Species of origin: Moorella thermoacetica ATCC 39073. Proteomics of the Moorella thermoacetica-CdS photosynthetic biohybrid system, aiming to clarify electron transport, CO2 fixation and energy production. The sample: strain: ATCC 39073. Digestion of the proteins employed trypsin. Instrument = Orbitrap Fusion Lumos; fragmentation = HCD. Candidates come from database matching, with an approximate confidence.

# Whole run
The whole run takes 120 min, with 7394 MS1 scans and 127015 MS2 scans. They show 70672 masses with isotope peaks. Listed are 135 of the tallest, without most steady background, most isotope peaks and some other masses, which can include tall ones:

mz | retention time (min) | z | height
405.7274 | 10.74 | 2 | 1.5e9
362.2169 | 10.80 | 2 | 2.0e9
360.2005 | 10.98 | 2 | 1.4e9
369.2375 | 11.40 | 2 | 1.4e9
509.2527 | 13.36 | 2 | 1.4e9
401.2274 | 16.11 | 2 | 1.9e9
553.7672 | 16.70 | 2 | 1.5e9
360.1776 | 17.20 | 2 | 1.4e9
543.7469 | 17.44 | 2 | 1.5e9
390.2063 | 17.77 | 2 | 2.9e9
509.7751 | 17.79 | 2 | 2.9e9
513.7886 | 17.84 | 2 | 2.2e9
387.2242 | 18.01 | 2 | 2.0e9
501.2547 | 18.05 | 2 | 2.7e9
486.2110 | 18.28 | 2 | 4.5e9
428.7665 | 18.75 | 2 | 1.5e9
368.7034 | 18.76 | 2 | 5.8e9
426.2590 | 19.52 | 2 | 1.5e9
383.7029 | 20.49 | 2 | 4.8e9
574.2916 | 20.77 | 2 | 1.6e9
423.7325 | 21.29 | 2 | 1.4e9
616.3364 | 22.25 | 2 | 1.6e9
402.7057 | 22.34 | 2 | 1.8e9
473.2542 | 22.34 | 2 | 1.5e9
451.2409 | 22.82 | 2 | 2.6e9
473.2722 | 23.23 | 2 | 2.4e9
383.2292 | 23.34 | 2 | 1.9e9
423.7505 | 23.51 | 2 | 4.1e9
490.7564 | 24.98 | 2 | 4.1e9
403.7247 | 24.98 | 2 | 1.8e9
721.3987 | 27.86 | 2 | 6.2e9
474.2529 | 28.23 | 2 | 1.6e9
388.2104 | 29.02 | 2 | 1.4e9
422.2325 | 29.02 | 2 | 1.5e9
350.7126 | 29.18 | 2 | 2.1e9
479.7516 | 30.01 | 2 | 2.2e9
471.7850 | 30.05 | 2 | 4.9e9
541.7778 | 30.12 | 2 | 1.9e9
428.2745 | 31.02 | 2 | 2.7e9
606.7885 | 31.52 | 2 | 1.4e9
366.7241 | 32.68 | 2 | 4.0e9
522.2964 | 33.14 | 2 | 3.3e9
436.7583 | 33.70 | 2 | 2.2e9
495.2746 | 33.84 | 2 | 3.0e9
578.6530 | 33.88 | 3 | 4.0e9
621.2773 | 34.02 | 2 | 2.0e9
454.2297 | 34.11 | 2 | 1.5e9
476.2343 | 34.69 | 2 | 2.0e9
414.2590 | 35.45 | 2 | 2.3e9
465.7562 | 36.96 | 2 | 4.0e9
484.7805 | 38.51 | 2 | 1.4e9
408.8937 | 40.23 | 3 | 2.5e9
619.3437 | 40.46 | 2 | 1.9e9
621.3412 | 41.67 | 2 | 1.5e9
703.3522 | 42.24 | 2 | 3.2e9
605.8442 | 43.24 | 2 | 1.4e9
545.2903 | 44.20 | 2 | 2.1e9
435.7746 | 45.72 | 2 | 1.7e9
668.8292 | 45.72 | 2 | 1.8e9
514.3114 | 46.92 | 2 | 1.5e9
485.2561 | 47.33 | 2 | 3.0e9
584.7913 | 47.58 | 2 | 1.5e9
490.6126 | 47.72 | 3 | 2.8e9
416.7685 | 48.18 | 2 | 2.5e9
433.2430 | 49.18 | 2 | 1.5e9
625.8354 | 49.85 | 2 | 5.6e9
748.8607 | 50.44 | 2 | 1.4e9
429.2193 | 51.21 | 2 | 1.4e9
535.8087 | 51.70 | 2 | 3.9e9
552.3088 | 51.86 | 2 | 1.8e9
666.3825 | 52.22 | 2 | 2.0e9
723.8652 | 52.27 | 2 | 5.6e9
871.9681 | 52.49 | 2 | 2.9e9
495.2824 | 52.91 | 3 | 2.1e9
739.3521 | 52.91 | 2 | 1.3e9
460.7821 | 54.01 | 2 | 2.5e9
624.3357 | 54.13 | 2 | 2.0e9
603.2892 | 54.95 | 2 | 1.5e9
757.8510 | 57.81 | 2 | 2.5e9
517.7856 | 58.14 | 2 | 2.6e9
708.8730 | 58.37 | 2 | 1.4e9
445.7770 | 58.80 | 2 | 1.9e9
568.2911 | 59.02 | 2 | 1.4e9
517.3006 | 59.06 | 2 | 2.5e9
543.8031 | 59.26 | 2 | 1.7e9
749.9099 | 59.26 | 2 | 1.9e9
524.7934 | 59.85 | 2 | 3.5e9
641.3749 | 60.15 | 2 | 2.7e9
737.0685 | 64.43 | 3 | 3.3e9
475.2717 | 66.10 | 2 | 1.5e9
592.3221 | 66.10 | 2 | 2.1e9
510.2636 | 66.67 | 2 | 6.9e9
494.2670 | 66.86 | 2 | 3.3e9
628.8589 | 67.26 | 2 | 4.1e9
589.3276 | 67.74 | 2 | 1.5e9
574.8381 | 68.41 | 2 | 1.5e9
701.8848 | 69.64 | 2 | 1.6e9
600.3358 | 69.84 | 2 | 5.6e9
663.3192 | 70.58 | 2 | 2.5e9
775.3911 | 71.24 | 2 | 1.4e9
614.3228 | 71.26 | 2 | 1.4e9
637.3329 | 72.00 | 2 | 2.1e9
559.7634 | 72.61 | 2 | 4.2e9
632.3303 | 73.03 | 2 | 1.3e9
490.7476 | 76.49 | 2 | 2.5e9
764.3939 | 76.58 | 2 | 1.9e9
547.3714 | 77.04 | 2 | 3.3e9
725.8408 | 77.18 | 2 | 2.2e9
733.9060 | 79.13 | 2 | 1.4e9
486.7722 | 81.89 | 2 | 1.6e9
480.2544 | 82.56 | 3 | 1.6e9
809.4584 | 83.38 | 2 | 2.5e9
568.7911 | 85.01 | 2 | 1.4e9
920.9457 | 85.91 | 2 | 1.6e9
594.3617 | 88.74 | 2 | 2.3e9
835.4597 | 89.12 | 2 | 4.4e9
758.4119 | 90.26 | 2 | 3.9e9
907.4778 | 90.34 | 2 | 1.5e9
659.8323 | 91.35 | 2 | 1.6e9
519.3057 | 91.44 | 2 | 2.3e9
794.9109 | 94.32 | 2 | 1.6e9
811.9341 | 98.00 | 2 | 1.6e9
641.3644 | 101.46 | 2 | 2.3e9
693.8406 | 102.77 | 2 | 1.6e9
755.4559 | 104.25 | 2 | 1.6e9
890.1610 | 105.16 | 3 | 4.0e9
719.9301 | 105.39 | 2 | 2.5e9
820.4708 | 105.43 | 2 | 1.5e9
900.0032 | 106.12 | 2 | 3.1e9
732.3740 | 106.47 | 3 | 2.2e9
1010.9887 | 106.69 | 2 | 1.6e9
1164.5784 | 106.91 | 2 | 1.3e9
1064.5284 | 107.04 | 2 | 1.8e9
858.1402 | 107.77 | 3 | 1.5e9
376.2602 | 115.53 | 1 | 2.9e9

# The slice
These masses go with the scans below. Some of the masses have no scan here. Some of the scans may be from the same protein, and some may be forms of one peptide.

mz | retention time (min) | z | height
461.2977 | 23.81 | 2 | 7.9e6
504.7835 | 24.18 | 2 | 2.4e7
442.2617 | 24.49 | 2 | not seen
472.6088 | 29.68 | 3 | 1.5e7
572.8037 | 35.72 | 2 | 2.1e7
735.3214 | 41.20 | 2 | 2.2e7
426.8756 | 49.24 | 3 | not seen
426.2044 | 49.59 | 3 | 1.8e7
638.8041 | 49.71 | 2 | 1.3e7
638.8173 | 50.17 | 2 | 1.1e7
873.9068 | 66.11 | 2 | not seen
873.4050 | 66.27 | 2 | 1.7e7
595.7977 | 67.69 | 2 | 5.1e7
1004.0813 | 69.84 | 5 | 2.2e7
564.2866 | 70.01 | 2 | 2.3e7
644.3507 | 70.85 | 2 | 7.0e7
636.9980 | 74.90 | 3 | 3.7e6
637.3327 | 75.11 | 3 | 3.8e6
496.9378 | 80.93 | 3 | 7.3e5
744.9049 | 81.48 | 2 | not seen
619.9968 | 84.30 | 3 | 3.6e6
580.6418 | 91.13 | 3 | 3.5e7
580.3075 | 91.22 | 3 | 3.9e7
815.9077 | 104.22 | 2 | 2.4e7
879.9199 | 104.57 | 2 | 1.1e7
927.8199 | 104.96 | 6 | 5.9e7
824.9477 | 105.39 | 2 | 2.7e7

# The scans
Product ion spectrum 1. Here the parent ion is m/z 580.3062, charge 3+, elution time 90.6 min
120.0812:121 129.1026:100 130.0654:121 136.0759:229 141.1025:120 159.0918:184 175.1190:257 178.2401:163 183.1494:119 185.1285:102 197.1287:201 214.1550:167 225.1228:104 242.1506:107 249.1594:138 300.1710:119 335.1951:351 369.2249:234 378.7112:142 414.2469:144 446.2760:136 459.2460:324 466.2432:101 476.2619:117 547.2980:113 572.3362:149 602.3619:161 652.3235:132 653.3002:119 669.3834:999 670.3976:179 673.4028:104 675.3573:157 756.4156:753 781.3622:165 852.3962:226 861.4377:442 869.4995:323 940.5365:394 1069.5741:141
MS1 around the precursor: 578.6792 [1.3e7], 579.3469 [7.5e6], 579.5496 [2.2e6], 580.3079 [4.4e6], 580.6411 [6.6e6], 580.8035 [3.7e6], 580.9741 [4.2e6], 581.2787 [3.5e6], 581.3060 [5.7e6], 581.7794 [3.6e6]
Identified fragments:
120.0812 → immonium F
159.0918 → immonium W
175.1190 → y1
185.1285 → internal-AL
214.1550 → a2
225.1228 → b2-NH3
242.1506 → b2
335.1951 → y5++
378.7112 → y6++
459.2460 → y3
466.2432 → b5-H2O
572.3362 → y4
652.3235 → b6-H2O
653.3002 → b6-NH3
669.3834 → y5
756.4156 → y6
781.3622 → b7-H2O
852.3962 → b8-H2O
869.4995 → y7
940.5365 → y8
1069.5741 → y9
Best candidate: QLGANWEALSPIFHR
Match confidence: near certain, 99%
Alternative assignments: nothing close
Probable co-eluting peptide: LWWQAPGFR, charge 2, m/z 580.80; its peaks: b2 300.1710, y4 476.2619, y5 547.2980, y6 675.3573, y7 861.4377

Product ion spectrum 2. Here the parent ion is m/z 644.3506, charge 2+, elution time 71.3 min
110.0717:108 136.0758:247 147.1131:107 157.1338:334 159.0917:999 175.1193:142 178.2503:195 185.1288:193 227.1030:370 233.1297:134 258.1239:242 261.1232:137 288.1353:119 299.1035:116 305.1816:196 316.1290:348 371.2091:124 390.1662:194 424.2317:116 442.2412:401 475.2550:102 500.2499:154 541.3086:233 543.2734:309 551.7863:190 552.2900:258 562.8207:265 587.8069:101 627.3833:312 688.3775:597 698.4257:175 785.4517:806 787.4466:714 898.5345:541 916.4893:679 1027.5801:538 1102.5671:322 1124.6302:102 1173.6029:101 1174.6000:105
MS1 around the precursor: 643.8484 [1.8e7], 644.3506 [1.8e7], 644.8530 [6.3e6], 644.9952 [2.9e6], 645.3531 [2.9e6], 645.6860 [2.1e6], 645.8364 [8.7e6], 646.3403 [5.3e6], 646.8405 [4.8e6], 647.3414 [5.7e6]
Identified fragments:
136.0758 → immonium Y
175.1193 → y1
233.1297 → a2
261.1232 → b2
390.1662 → b3
562.8207 → y10++
627.3833 → y5
698.4257 → y6
785.4517 → y7
898.5345 → y8
1027.5801 → y9
1124.6302 → y10
Best candidate: YPEISAPILER
Match confidence: near certain, 99%
Alternative assignments: nothing close
Probable co-eluting peptide: LAWEVFVHSAK, charge 2, m/z 643.85; its peaks: y1 147.1131, b2 185.1288, y3 305.1816, b3 371.2091, y4 442.2412, b4 500.2499, y5 541.3086, y6 688.3775, y7 787.4466, y8 916.4893, y9 1102.5671, y10 1173.6029

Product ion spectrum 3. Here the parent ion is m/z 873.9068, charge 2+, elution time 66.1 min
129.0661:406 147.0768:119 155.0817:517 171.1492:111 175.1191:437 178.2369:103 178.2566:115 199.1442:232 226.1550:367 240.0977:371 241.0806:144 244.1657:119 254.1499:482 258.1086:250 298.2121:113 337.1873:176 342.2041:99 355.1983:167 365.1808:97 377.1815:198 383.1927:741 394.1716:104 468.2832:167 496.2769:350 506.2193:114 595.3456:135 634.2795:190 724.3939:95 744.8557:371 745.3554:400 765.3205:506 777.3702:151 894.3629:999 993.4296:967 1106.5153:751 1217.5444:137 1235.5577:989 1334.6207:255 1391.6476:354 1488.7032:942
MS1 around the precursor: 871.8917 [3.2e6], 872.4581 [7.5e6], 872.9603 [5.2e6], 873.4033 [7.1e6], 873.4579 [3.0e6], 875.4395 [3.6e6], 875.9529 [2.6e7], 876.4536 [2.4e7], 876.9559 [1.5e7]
Identified fragments:
155.0817 → internal-PG
175.1191 → y1
240.0977 → b2-H2O
241.0806 → b2-NH3
254.1499 → internal-PGV
258.1086 → b2
342.2041 → internal-VEL
377.1815 → y3
383.1927 → internal-PGVE
394.1716 → b4-H2O
496.2769 → internal-PGVEL
506.2193 → y4
595.3456 → internal-PGVELV
634.2795 → y5
744.8557 → y13++
745.3554 → y13++ 13C
765.3205 → y6
894.3629 → y7
993.4296 → y8
1106.5153 → y9
1217.5444 → y10-H2O
1235.5577 → y10
1334.6207 → y11
1391.6476 → y12
1488.7032 → y13
Best candidate: EQPGVELVEMQESDR with an M+1 precursor
Match confidence: near certain, 99%
Alternative assignments: nothing close

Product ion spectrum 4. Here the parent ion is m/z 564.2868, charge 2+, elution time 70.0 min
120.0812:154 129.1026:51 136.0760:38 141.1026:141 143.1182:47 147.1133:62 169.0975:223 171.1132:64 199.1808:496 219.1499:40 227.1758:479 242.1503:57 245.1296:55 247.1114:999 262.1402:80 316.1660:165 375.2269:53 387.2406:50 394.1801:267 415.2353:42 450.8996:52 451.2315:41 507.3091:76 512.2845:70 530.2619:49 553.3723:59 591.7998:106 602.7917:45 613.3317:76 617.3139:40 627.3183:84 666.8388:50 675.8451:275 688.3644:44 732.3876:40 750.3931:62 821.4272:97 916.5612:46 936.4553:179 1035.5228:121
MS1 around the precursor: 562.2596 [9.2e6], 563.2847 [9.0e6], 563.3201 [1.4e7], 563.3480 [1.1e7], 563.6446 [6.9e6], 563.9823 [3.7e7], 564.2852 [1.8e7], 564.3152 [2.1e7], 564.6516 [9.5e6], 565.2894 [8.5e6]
Identified fragments:
617.3139 → y5
688.3644 → y6
Best candidate: [Gln->pyro-Glu]-QNITALEEAR
Match confidence: toss-up, 60%
Alternative assignments: PLGENEDVVR (long shot, 5%)
Probable co-eluting peptide: LLIPAFVDAHTHLDK, charge 3, m/z 563.98; its peaks: y1 147.1133, b2 227.1758, y2 262.1402, y3 375.2269, y4 512.2845, y5 613.3317, y6 750.3931, y7 821.4272, y8 936.4553, y9 1035.5228

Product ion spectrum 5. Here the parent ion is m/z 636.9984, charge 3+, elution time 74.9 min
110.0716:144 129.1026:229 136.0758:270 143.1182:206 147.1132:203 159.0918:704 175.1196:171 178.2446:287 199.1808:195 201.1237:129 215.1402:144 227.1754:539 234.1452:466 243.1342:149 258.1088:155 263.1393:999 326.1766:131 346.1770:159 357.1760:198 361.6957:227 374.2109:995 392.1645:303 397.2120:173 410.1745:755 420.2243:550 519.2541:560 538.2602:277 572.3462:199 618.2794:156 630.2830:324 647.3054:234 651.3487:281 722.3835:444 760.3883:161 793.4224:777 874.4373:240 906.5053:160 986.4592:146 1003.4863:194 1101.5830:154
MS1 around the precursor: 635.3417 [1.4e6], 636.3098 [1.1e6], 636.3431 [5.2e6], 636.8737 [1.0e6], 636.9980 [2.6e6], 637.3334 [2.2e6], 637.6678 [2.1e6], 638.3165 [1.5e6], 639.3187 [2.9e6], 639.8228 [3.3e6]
Identified fragments:
110.0716 → immonium H
129.1026 → y1-H2O
147.1132 → y1
215.1402 → internal-LE-CO
234.1452 → y2
243.1342 → internal-LE
326.1766 → b6++
357.1760 → internal-LEN
361.6957 → b7++
397.2120 → b8++
519.2541 → y6
538.2602 → b5
630.2830 → y7-NH3
647.3054 → y7
651.3487 → b6
722.3835 → b7
760.3883 → y8
793.4224 → b8
874.4373 → y9
906.5053 → b9
986.4592 → y10-NH3
1003.4863 → y10
Best candidate: HTAEVLAALENLQGGGNSK
Match confidence: near certain, 99%
Alternative assignments: nothing close

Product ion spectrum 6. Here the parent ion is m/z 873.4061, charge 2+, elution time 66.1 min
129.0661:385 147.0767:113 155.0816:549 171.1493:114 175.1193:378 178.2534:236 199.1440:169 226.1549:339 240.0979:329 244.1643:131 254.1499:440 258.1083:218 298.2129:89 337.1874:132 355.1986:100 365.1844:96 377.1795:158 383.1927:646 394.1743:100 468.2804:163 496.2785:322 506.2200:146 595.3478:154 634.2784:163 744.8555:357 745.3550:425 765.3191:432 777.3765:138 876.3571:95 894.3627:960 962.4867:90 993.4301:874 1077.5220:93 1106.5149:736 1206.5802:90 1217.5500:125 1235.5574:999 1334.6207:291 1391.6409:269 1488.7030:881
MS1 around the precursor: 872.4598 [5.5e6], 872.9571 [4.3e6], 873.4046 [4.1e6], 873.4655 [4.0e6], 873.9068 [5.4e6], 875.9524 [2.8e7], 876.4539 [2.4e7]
Identified fragments:
155.0816 → internal-PG
175.1193 → y1
240.0979 → b2-H2O
254.1499 → internal-PGV
258.1083 → b2
377.1795 → y3
383.1927 → internal-PGVE
394.1743 → b4-H2O
496.2785 → internal-PGVEL
506.2200 → y4
595.3478 → internal-PGVELV
634.2784 → y5
744.8555 → y13++
745.3550 → y13++ 13C
765.3191 → y6
876.3571 → y7-H2O
894.3627 → y7
993.4301 → y8
1106.5149 → y9
1217.5500 → y10-H2O
1235.5574 → y10
1334.6207 → y11
1391.6409 → y12
1488.7030 → y13
Best candidate: EQPGVELVEMQESDR
Match confidence: near certain, 99%
Alternative assignments: nothing close

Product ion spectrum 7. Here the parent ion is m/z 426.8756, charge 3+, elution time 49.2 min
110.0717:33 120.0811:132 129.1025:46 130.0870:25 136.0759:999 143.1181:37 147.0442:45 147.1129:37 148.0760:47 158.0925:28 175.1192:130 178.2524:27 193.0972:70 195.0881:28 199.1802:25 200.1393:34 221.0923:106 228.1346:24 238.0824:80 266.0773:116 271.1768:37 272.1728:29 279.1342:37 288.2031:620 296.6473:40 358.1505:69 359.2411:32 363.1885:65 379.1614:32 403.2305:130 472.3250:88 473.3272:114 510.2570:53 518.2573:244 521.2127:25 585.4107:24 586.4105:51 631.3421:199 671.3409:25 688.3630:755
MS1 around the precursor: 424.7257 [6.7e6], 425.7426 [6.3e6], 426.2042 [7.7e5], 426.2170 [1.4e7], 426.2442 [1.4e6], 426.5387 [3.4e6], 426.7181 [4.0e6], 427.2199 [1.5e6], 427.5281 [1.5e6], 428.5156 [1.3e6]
Identified fragments:
110.0717 → immonium H
120.0811 → immonium F
129.1025 → y1-H2O
130.0870 → y1-NH3
136.0759 → immonium Y
147.1129 → y1
193.0972 → a2
221.0923 → b2
358.1505 → b3
363.1885 → y3
510.2570 → y4
521.2127 → b4
Best candidate: YGHYVFFSEK with an M+2 precursor
Match confidence: very likely, 85%
Alternative assignments: nothing close

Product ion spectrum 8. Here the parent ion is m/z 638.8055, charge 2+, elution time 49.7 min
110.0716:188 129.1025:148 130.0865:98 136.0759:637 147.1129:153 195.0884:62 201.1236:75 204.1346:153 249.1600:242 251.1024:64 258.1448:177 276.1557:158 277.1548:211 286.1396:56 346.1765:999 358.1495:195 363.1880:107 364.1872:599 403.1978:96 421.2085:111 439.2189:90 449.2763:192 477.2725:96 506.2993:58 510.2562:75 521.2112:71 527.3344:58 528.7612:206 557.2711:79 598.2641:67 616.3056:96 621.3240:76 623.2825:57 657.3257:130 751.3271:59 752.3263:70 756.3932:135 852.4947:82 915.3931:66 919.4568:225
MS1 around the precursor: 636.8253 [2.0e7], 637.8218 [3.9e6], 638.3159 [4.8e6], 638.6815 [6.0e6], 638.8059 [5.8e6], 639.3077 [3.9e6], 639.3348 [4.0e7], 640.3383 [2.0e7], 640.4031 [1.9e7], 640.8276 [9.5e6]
Identified fragments:
110.0716 → immonium H
129.1025 → y1-H2O
130.0865 → y1-NH3
136.0759 → immonium Y
147.1129 → y1
195.0884 → internal-GH
258.1448 → y2-H2O
276.1557 → y2
358.1495 → b3
363.1880 → y3
510.2562 → y4
521.2112 → b4
528.7612 → y8++
557.2711 → y9++
657.3257 → y5
756.3932 → y6
919.4568 → y7
Best candidate: YGHYVFFSEK
Match confidence: near certain, 99%
Alternative assignments: nothing close

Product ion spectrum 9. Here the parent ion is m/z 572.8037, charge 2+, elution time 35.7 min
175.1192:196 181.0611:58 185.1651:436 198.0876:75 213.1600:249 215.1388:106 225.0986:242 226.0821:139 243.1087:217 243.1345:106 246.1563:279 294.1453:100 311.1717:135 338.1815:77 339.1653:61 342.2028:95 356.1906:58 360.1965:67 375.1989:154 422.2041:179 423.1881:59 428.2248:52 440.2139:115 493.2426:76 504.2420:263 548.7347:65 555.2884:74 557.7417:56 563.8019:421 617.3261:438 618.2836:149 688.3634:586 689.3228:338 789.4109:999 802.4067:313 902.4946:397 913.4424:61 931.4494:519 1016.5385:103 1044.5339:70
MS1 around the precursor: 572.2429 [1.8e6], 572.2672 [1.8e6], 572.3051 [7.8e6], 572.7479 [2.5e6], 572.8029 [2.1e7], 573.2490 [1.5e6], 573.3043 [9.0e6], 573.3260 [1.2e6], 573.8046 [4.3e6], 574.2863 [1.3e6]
Identified fragments:
175.1192 → y1
215.1388 → internal-IT
225.0986 → b2-H2O
226.0821 → b2-NH3
243.1087 → b2
243.1345 → internal-LE
246.1563 → y2
338.1815 → b3-H2O
339.1653 → b3-NH3
356.1906 → b3
375.1989 → y3
440.2139 → b4-NH3
504.2420 → y4
563.8019 → precursor-H2O++
617.3261 → y5
688.3634 → y6
789.4109 → y7
902.4946 → y8
1016.5385 → y9
Best candidate: QNITALEEAR
Match confidence: near certain, 99%
Alternative assignments: nothing close

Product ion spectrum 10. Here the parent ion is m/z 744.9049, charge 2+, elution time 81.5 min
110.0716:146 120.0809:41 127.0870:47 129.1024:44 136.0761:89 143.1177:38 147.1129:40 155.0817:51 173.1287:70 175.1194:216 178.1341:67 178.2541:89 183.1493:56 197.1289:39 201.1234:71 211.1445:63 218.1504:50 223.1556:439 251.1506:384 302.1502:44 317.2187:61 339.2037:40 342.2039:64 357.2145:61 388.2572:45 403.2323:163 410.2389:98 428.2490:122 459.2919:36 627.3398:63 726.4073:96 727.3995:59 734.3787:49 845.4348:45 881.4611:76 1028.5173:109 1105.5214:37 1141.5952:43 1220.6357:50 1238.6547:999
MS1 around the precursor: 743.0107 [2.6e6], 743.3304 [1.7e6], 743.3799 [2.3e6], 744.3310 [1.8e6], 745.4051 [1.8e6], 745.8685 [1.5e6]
Identified fragments:
110.0716 → immonium H
120.0809 → immonium F
175.1194 → y1
183.1493 → internal-LP-CO
211.1445 → internal-LP
223.1556 → a2
251.1506 → b2
734.3787 → y7
1028.5173 → y9
1141.5952 → y10
1220.6357 → y11-H2O
1238.6547 → y11
Best candidate: HLPLFFSNLTSGR
Match confidence: near certain, 99%
Alternative assignments: nothing close

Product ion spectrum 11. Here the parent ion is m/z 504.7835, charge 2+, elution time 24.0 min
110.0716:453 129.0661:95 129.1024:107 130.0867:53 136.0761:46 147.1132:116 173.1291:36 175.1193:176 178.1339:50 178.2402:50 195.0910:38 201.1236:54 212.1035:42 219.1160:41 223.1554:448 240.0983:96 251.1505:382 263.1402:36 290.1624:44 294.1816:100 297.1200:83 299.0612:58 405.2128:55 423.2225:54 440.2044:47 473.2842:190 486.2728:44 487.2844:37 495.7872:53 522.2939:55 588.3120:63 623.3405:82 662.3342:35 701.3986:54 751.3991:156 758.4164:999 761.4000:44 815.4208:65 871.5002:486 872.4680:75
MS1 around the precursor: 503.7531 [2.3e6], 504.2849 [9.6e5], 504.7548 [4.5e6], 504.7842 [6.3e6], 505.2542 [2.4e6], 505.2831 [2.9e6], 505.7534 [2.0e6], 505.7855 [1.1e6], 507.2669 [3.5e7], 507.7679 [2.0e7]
Identified fragments:
110.0716 → immonium H
175.1193 → y1
223.1554 → a2
251.1505 → b2
290.1624 → b3-H2O
473.2842 → y4
588.3120 → y5
701.3986 → y6
758.4164 → y7
871.5002 → y8
Best candidate: HLGLDQVAR
Match confidence: near certain, 99%
Alternative assignments: nothing close

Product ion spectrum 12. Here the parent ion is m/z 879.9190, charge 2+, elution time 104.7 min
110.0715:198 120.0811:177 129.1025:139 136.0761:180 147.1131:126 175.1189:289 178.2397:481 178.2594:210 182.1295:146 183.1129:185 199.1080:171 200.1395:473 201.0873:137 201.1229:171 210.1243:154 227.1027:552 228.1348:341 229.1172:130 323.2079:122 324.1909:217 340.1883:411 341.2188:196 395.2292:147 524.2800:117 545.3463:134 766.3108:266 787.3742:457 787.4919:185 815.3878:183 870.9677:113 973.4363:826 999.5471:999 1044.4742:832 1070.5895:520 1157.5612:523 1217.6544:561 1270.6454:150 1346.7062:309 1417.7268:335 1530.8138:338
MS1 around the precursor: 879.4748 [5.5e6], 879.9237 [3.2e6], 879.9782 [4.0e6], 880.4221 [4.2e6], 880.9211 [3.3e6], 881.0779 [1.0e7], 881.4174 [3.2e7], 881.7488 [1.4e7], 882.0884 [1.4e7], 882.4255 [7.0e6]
Identified fragments:
120.0811 → immonium F
175.1189 → y1
340.1883 → internal-PEL
787.3742 → y6
973.4363 → y8
1044.4742 → y9
1157.5612 → y10
1270.6454 → y11
Best candidate: DFPELLAGEPAWEER
Match confidence: very likely, 90%
Alternative assignments: nothing close

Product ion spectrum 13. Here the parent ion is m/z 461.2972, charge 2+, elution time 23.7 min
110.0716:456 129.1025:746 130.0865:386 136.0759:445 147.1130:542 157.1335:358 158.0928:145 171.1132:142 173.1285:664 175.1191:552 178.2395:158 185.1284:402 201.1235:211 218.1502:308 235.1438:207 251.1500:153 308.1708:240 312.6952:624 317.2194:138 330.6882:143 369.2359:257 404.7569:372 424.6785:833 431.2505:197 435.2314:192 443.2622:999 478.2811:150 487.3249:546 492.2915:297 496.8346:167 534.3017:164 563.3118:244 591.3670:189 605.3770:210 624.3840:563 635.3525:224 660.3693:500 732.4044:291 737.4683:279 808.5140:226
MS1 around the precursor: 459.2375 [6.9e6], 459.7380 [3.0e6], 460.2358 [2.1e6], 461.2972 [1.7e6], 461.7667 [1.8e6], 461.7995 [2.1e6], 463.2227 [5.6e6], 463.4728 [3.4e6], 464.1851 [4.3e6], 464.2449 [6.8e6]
Identified fragments:
110.0716 → immonium H
129.1025 → y1-H2O
130.0865 → y1-NH3
147.1130 → y1
157.1335 → a2
171.1132 → internal-GI
185.1284 → b2
201.1235 → y2-NH3
218.1502 → y2
251.1500 → internal-LH
308.1708 → internal-LHG
312.6952 → y6++
317.2194 → y3
369.2359 → y7++
404.7569 → y8++
487.3249 → y5
492.2915 → b5
605.3770 → b6
624.3840 → y6
737.4683 → y7
Best candidate: IALHGIVAK
Match confidence: near certain, 99%
Alternative assignments: nothing close

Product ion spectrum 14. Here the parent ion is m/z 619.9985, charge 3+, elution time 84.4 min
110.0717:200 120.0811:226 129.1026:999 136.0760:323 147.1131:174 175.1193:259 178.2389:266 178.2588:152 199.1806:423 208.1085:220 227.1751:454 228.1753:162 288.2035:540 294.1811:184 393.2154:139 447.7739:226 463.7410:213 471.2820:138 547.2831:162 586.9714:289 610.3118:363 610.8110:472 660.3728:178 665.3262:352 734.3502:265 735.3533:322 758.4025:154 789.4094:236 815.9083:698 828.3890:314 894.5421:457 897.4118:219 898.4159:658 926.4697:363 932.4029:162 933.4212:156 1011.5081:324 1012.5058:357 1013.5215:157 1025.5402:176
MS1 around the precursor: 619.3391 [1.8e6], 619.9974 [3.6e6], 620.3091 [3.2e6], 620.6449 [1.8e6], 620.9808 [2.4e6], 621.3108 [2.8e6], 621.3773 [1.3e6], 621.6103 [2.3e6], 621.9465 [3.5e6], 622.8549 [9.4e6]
Identified fragments:
110.0717 → immonium H
120.0811 → immonium F
129.1026 → y1-H2O
147.1131 → y1
463.7410 → y9++
547.2831 → y6
586.9714 → y16+++
660.3728 → y7
758.4025 → y14++
789.4094 → y8
815.9083 → y15++
926.4697 → y9
1025.5402 → y10
Best candidate: VKDFTELVHELTGGQGK
Match confidence: near certain, 99%
Alternative assignments: nothing close

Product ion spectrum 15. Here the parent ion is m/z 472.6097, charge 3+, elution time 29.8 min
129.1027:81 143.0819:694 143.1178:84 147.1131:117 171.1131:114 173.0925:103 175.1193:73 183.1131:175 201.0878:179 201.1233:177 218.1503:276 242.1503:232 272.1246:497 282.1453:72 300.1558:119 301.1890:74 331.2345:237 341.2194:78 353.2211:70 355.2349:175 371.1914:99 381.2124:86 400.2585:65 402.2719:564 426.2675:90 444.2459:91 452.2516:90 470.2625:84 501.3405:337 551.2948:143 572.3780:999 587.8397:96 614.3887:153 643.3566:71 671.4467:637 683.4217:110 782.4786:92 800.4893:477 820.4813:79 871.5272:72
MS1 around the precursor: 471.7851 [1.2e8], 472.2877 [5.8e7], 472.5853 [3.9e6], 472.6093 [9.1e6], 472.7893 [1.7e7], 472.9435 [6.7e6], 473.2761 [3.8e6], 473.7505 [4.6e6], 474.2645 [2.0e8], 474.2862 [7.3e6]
Identified fragments:
175.1193 → y1
242.1503 → b2
282.1453 → b3-NH3
587.8397 → y11++
643.3566 → y12-NH3++
683.4217 → y6
820.4813 → y7
Best candidate: LQGPVTHGQPLIR
Match confidence: very likely, 90%
Alternative assignments: nothing close
Probable co-eluting peptide: AAEVAVALAK, charge 2, m/z 471.78; its peaks: b2 143.0819, y1 147.1131, y2 218.1503, b3 272.1246, y3 331.2345, b4 371.1914, y4 402.2719, y5 501.3405, y6 572.3780, y7 671.4467, y8 800.4893, y9 871.5272

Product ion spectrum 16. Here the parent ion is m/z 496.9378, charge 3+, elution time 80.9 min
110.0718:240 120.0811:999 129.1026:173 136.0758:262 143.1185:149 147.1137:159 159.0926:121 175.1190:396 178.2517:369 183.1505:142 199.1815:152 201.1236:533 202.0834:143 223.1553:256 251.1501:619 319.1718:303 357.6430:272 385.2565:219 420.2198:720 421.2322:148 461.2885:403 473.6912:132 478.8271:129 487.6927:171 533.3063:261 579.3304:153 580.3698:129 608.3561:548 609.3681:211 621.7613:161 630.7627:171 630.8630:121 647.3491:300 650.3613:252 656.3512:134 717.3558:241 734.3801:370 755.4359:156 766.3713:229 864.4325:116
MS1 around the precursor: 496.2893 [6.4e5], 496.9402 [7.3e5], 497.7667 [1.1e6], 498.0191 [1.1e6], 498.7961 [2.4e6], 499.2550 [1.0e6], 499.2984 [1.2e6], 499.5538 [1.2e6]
Same neutral mass as scan 10, at another charge. The peaks in common include that scan's b2, y1 and y7.
Identified fragments:
110.0718 → immonium H
120.0811 → immonium F
175.1190 → y1
202.0834 → internal-SN
223.1553 → a2
251.1501 → b2
319.1718 → y3
420.2198 → y4
461.2885 → b4
533.3063 → y5
608.3561 → b5
647.3491 → y6
717.3558 → y7-NH3
734.3801 → y7
864.4325 → y8-NH3
Best candidate: HLPLFFSNLTSGR
Match confidence: near certain, 99%
Alternative assignments: nothing close

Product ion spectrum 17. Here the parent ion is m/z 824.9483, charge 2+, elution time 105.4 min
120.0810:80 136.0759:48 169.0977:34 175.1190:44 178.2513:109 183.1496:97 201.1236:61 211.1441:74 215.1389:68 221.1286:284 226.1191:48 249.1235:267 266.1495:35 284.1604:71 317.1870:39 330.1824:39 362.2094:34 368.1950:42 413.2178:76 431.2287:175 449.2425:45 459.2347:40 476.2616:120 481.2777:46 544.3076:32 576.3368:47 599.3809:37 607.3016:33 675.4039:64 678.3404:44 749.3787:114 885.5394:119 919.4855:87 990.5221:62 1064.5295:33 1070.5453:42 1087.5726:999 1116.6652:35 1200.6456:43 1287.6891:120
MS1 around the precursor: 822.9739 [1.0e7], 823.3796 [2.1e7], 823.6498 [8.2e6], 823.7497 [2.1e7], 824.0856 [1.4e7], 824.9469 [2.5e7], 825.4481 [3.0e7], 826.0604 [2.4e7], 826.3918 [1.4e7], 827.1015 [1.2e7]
Identified fragments:
120.0810 → immonium F
169.0977 → internal-PA
175.1190 → y1
183.1496 → internal-LP-CO
201.1236 → internal-IS
211.1441 → internal-LP
221.1286 → a2
226.1191 → internal-PAG
249.1235 → b2
362.2094 → b3
431.2287 → b4-H2O
449.2425 → b4
459.2347 → y4-NH3
476.2616 → y4
481.2777 → internal-PAGIAA
544.3076 → b5-H2O
607.3016 → y5
678.3404 → y6
749.3787 → y7
919.4855 → y9
990.5221 → y10
1070.5453 → y11-NH3
1087.5726 → y11
1200.6456 → y12
1287.6891 → y13
Best candidate: TFISLPAGIAAMPFGR
Match confidence: near certain, 99%
Alternative assignments: nothing close

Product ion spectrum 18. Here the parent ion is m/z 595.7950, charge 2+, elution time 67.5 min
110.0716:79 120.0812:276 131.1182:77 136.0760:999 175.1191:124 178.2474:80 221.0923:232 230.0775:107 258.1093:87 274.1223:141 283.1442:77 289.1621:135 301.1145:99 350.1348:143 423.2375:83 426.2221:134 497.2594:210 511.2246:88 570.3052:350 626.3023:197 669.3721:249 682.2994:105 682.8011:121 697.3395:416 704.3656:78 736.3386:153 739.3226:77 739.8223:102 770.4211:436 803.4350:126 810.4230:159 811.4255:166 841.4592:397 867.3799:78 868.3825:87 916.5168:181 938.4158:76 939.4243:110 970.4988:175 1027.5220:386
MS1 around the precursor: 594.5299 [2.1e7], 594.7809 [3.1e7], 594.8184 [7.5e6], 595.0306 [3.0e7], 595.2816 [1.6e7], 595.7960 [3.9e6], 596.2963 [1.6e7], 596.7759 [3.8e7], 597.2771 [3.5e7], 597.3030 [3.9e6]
Identified fragments:
120.0812 → immonium F
136.0760 → immonium Y
175.1191 → y1
221.0923 → b2
350.1348 → b3
423.2375 → y3
570.3052 → y4
669.3721 → y5
770.4211 → y6
841.4592 → y7
970.4988 → y8
1027.5220 → y9
Best candidate: YGEATVFFTR
Match confidence: near certain, 99%
Alternative assignments: nothing close
Probable co-eluting peptide: QENRPAGMAYFDNALAEAHGGR, charge 4, m/z 594.53; its peaks: b2 258.1093, y3 289.1621, y4 426.2221, y5 497.2594, y6 626.3023, y7 697.3395, y8 810.4230

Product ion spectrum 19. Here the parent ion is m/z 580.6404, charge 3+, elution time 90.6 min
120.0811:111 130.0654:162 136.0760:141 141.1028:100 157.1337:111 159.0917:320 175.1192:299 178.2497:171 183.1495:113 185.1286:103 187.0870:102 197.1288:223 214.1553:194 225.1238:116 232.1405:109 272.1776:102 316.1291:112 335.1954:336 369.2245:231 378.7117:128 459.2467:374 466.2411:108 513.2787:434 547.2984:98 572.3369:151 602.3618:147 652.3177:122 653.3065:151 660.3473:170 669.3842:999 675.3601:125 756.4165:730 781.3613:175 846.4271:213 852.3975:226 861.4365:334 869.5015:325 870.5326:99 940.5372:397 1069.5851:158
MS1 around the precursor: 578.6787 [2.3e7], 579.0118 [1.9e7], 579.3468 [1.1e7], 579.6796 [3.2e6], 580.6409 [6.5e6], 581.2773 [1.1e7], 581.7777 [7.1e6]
Identified fragments:
120.0811 → immonium F
157.1337 → internal-AL-CO
159.0917 → immonium W
175.1192 → y1
185.1286 → internal-AL
214.1553 → a2
225.1238 → b2-NH3
316.1291 → internal-WE
335.1954 → y5++
378.7117 → y6++
459.2467 → y3
466.2411 → b5-H2O
572.3369 → y4
652.3177 → b6-H2O
653.3065 → b6-NH3
669.3842 → y5
756.4165 → y6
781.3613 → b7-H2O
852.3975 → b8-H2O
869.5015 → y7
940.5372 → y8
1069.5851 → y9
Best candidate: QLGANWEALSPIFHR with an M+1 precursor
Match confidence: near certain, 99%
Alternative assignments: nothing close

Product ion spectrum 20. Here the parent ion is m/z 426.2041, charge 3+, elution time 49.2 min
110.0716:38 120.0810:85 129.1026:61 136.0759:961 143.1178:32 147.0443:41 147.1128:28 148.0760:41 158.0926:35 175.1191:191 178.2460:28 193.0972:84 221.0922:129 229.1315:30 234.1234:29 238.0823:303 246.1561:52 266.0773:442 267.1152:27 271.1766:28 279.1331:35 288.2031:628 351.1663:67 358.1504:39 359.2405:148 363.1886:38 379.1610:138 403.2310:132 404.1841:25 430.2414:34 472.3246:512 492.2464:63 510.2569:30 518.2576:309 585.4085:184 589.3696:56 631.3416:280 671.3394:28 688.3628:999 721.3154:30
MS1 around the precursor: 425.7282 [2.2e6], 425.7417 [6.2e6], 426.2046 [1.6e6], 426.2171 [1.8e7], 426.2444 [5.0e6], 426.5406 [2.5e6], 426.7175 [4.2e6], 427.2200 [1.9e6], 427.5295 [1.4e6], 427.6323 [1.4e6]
The same neutral mass as scan 8, at another charge and at about the same time. Recurring here: that scan's b3, y1, y3 and y4.
Identified fragments:
110.0716 → immonium H
120.0810 → immonium F
129.1026 → y1-H2O
136.0759 → immonium Y
147.1128 → y1
193.0972 → a2
221.0922 → b2
358.1504 → b3
363.1886 → y3
492.2464 → y4-H2O
510.2569 → y4
Best candidate: YGHYVFFSEK
Match confidence: near certain, 99%
Alternative assignments: nothing close
Probable co-eluting peptide: YGIDDLR, charge 2, m/z 426.22; its peaks: y1 175.1191, y2 288.2031, y3 403.2310, y4 518.2576, y5 631.3416, y6 688.3628

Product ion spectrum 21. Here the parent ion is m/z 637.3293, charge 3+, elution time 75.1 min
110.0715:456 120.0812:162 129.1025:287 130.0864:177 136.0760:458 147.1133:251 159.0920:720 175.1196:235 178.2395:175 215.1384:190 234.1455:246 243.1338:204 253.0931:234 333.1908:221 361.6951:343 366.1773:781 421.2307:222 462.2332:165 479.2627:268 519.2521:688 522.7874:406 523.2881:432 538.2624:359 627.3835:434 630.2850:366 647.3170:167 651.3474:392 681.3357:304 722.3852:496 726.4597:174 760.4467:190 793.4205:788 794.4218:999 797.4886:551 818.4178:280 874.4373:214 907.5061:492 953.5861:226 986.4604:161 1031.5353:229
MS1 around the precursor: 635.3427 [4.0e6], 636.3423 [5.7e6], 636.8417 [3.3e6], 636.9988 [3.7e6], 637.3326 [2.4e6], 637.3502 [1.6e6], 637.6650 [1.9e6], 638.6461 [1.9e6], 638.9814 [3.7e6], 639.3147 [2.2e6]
Identified fragments:
110.0715 → immonium H
129.1025 → y1-H2O
130.0864 → y1-NH3
147.1133 → y1
234.1455 → y2
361.6951 → b7++
462.2332 → y5
519.2521 → y6
538.2624 → b5
630.2850 → y7-NH3
647.3170 → y7
651.3474 → b6
722.3852 → b7
793.4205 → b8
794.4218 → b8 13C
874.4373 → y9
986.4604 → y10-NH3
Best candidate: HTAEVLAALENLQGGGNSK with an M+1 precursor
Match confidence: very likely, 95%
Alternative assignments: nothing close

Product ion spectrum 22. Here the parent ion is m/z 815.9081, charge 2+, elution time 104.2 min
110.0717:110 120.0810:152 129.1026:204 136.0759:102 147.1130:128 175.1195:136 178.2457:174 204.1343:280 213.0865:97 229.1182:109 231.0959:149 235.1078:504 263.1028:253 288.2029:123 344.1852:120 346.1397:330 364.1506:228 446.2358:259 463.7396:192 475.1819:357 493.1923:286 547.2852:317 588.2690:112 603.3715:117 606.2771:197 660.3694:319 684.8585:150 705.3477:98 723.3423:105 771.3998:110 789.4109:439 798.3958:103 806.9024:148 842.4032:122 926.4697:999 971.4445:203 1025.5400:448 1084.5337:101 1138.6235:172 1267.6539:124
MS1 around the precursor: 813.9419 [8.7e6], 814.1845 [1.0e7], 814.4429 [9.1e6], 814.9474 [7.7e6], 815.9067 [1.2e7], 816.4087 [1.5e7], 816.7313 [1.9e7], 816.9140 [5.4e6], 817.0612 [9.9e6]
Relative to scan 14, the neutral mass is about 227.17 Da lighter. Shared peaks include that scan's y1, y6, y7, y8, y9, y9++ and y10.
Identified fragments:
110.0717 → immonium H
120.0810 → immonium F
129.1026 → y1-H2O
147.1130 → y1
204.1343 → y2
213.0865 → internal-TE-H2O
231.0959 → internal-TE
235.1078 → a2
263.1028 → b2
346.1397 → b3-H2O
364.1506 → b3
446.2358 → y5
463.7396 → y9++
475.1819 → b4-H2O
493.1923 → b4
547.2852 → y6
588.2690 → b5-H2O
606.2771 → b5
660.3694 → y7
684.8585 → y13++
705.3477 → b6
771.3998 → y8-H2O
789.4109 → y8
806.9024 → precursor-H2O++
842.4032 → b7
926.4697 → y9
971.4445 → b8
1025.5400 → y10
1084.5337 → b9
1138.6235 → y11
1267.6539 → y12
Best candidate: DFTELVHELTGGQGK
Match confidence: near certain, 99%
Alternative assignments: nothing close

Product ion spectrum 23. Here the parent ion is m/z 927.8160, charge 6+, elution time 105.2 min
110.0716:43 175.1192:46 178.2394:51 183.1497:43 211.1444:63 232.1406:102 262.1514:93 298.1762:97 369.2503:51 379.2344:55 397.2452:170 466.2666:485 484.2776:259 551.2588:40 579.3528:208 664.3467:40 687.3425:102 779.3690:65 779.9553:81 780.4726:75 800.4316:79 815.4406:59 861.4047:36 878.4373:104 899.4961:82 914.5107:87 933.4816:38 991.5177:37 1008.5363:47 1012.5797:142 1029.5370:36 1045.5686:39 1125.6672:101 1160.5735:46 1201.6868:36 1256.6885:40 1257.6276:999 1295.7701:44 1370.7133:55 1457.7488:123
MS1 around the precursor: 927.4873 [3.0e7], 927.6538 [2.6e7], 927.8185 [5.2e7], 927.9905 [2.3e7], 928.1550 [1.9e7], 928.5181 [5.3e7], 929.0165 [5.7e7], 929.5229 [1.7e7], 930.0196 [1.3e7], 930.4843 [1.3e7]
Identified fragments: nothing assigned
Best candidate: unknown

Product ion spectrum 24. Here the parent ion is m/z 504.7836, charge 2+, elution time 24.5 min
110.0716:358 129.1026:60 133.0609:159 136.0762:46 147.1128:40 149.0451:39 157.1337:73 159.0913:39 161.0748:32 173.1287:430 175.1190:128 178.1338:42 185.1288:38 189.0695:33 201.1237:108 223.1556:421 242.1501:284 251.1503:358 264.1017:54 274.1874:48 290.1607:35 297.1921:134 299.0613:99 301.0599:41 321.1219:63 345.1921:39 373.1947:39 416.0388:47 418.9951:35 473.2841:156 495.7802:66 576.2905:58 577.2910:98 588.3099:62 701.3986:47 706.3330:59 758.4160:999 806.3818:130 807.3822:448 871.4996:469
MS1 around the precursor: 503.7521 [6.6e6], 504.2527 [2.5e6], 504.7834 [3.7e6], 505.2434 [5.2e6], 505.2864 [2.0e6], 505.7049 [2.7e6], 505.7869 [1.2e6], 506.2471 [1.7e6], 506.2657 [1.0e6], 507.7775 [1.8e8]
The same precursor as scan 11 and at about the same time. Shared peaks include scan 11's b2, y1, y4, y5, y6, y7 and y8.
Identified fragments:
110.0716 → immonium H
175.1190 → y1
223.1556 → a2
251.1503 → b2
290.1607 → b3-H2O
473.2841 → y4
495.7802 → precursor-H2O++
588.3099 → y5
701.3986 → y6
758.4160 → y7
871.4996 → y8
Best candidate: HLGLDQVAR
Match confidence: near certain, 99%
Alternative assignments: nothing close

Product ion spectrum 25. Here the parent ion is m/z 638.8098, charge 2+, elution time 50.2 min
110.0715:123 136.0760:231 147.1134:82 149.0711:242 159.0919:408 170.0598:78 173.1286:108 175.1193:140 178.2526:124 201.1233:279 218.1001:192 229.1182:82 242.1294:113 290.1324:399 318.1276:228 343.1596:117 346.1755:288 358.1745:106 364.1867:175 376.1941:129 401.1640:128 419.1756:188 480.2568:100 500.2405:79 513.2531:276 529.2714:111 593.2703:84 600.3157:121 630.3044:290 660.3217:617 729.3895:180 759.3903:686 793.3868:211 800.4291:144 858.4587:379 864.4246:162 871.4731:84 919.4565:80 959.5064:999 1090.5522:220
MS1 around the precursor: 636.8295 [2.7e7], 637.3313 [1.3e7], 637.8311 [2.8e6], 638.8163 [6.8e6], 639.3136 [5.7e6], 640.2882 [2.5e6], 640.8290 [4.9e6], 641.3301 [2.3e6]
Identified fragments:
110.0715 → immonium H
136.0760 → immonium Y
147.1134 → y1
919.4565 → y7
Best candidate: YGHYVFFSEK
Match confidence: toss-up, 55%
Alternative assignments: nothing close
Probable co-eluting peptide: DLNAASIEAAM[Oxidation]R, charge 2, m/z 639.32; its peaks: y1 175.1193, b2 229.1182, b3 343.1596, y5 593.2703, y7 793.3868, y8 864.4246

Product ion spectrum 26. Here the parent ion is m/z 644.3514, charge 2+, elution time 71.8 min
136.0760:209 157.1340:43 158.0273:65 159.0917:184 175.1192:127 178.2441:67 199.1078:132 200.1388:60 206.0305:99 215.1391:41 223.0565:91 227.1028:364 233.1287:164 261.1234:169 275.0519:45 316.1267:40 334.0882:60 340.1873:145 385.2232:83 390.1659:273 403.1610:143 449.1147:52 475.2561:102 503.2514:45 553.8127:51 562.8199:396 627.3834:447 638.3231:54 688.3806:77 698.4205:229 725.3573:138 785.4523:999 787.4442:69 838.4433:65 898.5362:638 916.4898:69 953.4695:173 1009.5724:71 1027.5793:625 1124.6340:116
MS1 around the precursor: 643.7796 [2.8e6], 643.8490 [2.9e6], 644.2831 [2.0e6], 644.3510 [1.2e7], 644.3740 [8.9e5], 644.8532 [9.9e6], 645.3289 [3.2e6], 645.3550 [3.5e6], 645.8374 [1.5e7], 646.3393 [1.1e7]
Same precursor as scan 2. The peaks in common include scan 2's y1, y5, y6, y7, y8, y9, y10 and y10++.
Identified fragments:
136.0760 → immonium Y
175.1192 → y1
199.1078 → internal-PE-CO
227.1028 → internal-PE
233.1287 → a2
261.1234 → b2
340.1873 → internal-PEI
390.1659 → b3
475.2561 → a4
503.2514 → b4
553.8127 → y10-H2O++
562.8199 → y10++
627.3834 → y5
698.4205 → y6
785.4523 → y7
898.5362 → y8
1009.5724 → y9-H2O
1027.5793 → y9
1124.6340 → y10
Best candidate: YPEISAPILER
Match confidence: near certain, 99%
Alternative assignments: nothing close

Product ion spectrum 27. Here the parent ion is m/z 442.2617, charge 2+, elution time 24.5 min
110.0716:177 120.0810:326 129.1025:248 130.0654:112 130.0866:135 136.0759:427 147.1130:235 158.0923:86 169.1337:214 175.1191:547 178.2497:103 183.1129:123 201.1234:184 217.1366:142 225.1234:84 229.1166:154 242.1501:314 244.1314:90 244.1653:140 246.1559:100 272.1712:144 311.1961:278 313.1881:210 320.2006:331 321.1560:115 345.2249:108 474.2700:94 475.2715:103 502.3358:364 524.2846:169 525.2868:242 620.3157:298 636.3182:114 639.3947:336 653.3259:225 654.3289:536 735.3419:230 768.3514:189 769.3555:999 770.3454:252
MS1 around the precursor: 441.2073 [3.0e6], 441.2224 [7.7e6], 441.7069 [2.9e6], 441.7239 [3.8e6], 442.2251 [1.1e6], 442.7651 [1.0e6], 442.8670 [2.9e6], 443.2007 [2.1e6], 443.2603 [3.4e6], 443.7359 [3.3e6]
Identified fragments:
110.0716 → immonium H
158.0923 → y1-NH3
175.1191 → y1
217.1366 → a2
311.1961 → y5-H2O++
320.2006 → y5++
502.3358 → y4
639.3947 → y5
Best candidate: LMHTLLR
Match confidence: toss-up, 60%
Alternative assignments: nothing close

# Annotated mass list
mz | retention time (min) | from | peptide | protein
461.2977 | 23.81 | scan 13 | IALHGIVAK | 4Fe-4S ferredoxin-type domain-containing protein (Q2RG47)
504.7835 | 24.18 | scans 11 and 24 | HLGLDQVAR | 4Fe-4S ferredoxin-type domain-containing protein (Q2RG47)
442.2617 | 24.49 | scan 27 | LMHTLLR (uncertain) | 4Fe-4S ferredoxin-type domain-containing protein (Q2RG47), if the peptide is right
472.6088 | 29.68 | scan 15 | LQGPVTHGQPLIR | 4Fe-4S ferredoxin-type domain-containing protein (Q2RG47)
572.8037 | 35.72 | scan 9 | QNITALEEAR | 4Fe-4S ferredoxin-type domain-containing protein (Q2RG47)
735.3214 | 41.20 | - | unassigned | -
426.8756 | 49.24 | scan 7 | YGHYVFFSEK with an M+2 precursor | DedA (Q2RKK2)
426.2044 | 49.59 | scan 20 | YGHYVFFSEK | DedA (Q2RKK2)
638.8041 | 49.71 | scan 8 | YGHYVFFSEK | DedA (Q2RKK2)
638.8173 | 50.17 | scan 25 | YGHYVFFSEK (uncertain) | DedA (Q2RKK2), if the peptide is right
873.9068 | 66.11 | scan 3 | EQPGVELVEMQESDR with an M+1 precursor | 4Fe-4S ferredoxin-type domain-containing protein (Q2RG47)
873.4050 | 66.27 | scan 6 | EQPGVELVEMQESDR | 4Fe-4S ferredoxin-type domain-containing protein (Q2RG47)
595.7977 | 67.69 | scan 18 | YGEATVFFTR | DedA (Q2RKK2)
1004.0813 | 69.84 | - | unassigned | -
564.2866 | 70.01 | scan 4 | [Gln->pyro-Glu]-QNITALEEAR (uncertain) | 4Fe-4S ferredoxin-type domain-containing protein (Q2RG47), if the peptide is right
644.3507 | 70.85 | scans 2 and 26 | YPEISAPILER | 4Fe-4S ferredoxin-type domain-containing protein (Q2RG47)
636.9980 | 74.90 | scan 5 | HTAEVLAALENLQGGGNSK | 4Fe-4S ferredoxin-type domain-containing protein (Q2RG47)
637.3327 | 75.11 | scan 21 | HTAEVLAALENLQGGGNSK with an M+1 precursor | 4Fe-4S ferredoxin-type domain-containing protein (Q2RG47)
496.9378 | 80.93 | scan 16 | HLPLFFSNLTSGR | 4Fe-4S ferredoxin-type domain-containing protein (Q2RG47)
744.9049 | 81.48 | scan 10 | HLPLFFSNLTSGR | 4Fe-4S ferredoxin-type domain-containing protein (Q2RG47)
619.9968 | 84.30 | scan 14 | VKDFTELVHELTGGQGK | 4Fe-4S ferredoxin-type domain-containing protein (Q2RG47)
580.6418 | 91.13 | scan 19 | QLGANWEALSPIFHR with an M+1 precursor | DedA (Q2RKK2)
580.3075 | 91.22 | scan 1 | QLGANWEALSPIFHR | DedA (Q2RKK2)
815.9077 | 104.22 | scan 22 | DFTELVHELTGGQGK | 4Fe-4S ferredoxin-type domain-containing protein (Q2RG47)
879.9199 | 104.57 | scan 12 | DFPELLAGEPAWEER | 4Fe-4S ferredoxin-type domain-containing protein (Q2RG47)
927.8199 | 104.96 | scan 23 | unassigned | -
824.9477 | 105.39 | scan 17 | TFISLPAGIAAMPFGR | DedA (Q2RKK2)

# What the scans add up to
- Scans 1, 7, 8, 17, 18, 19 and 20: 4 peptides of DedA (Moth_0719, Q2RKK2). These scans cover residues 96-105, 117-126, 133-148 and 170-184 of its 208 residues. Scan 25 may belong here too.
- Scans 2, 3, 5, 6, 9, 10, 11, 12, 13, 14, 15, 16, 21, 22, 24 and 26: 11 peptides of 4Fe-4S ferredoxin-type domain-containing protein (Moth_2305, Q2RG47). These scans cover residues 400-408, 422-447, 533-542, 560-574, 582-598, 624-632, 637-651, 663-673 and 712-730 of its 730 residues. Scans 4 and 27 may belong here too.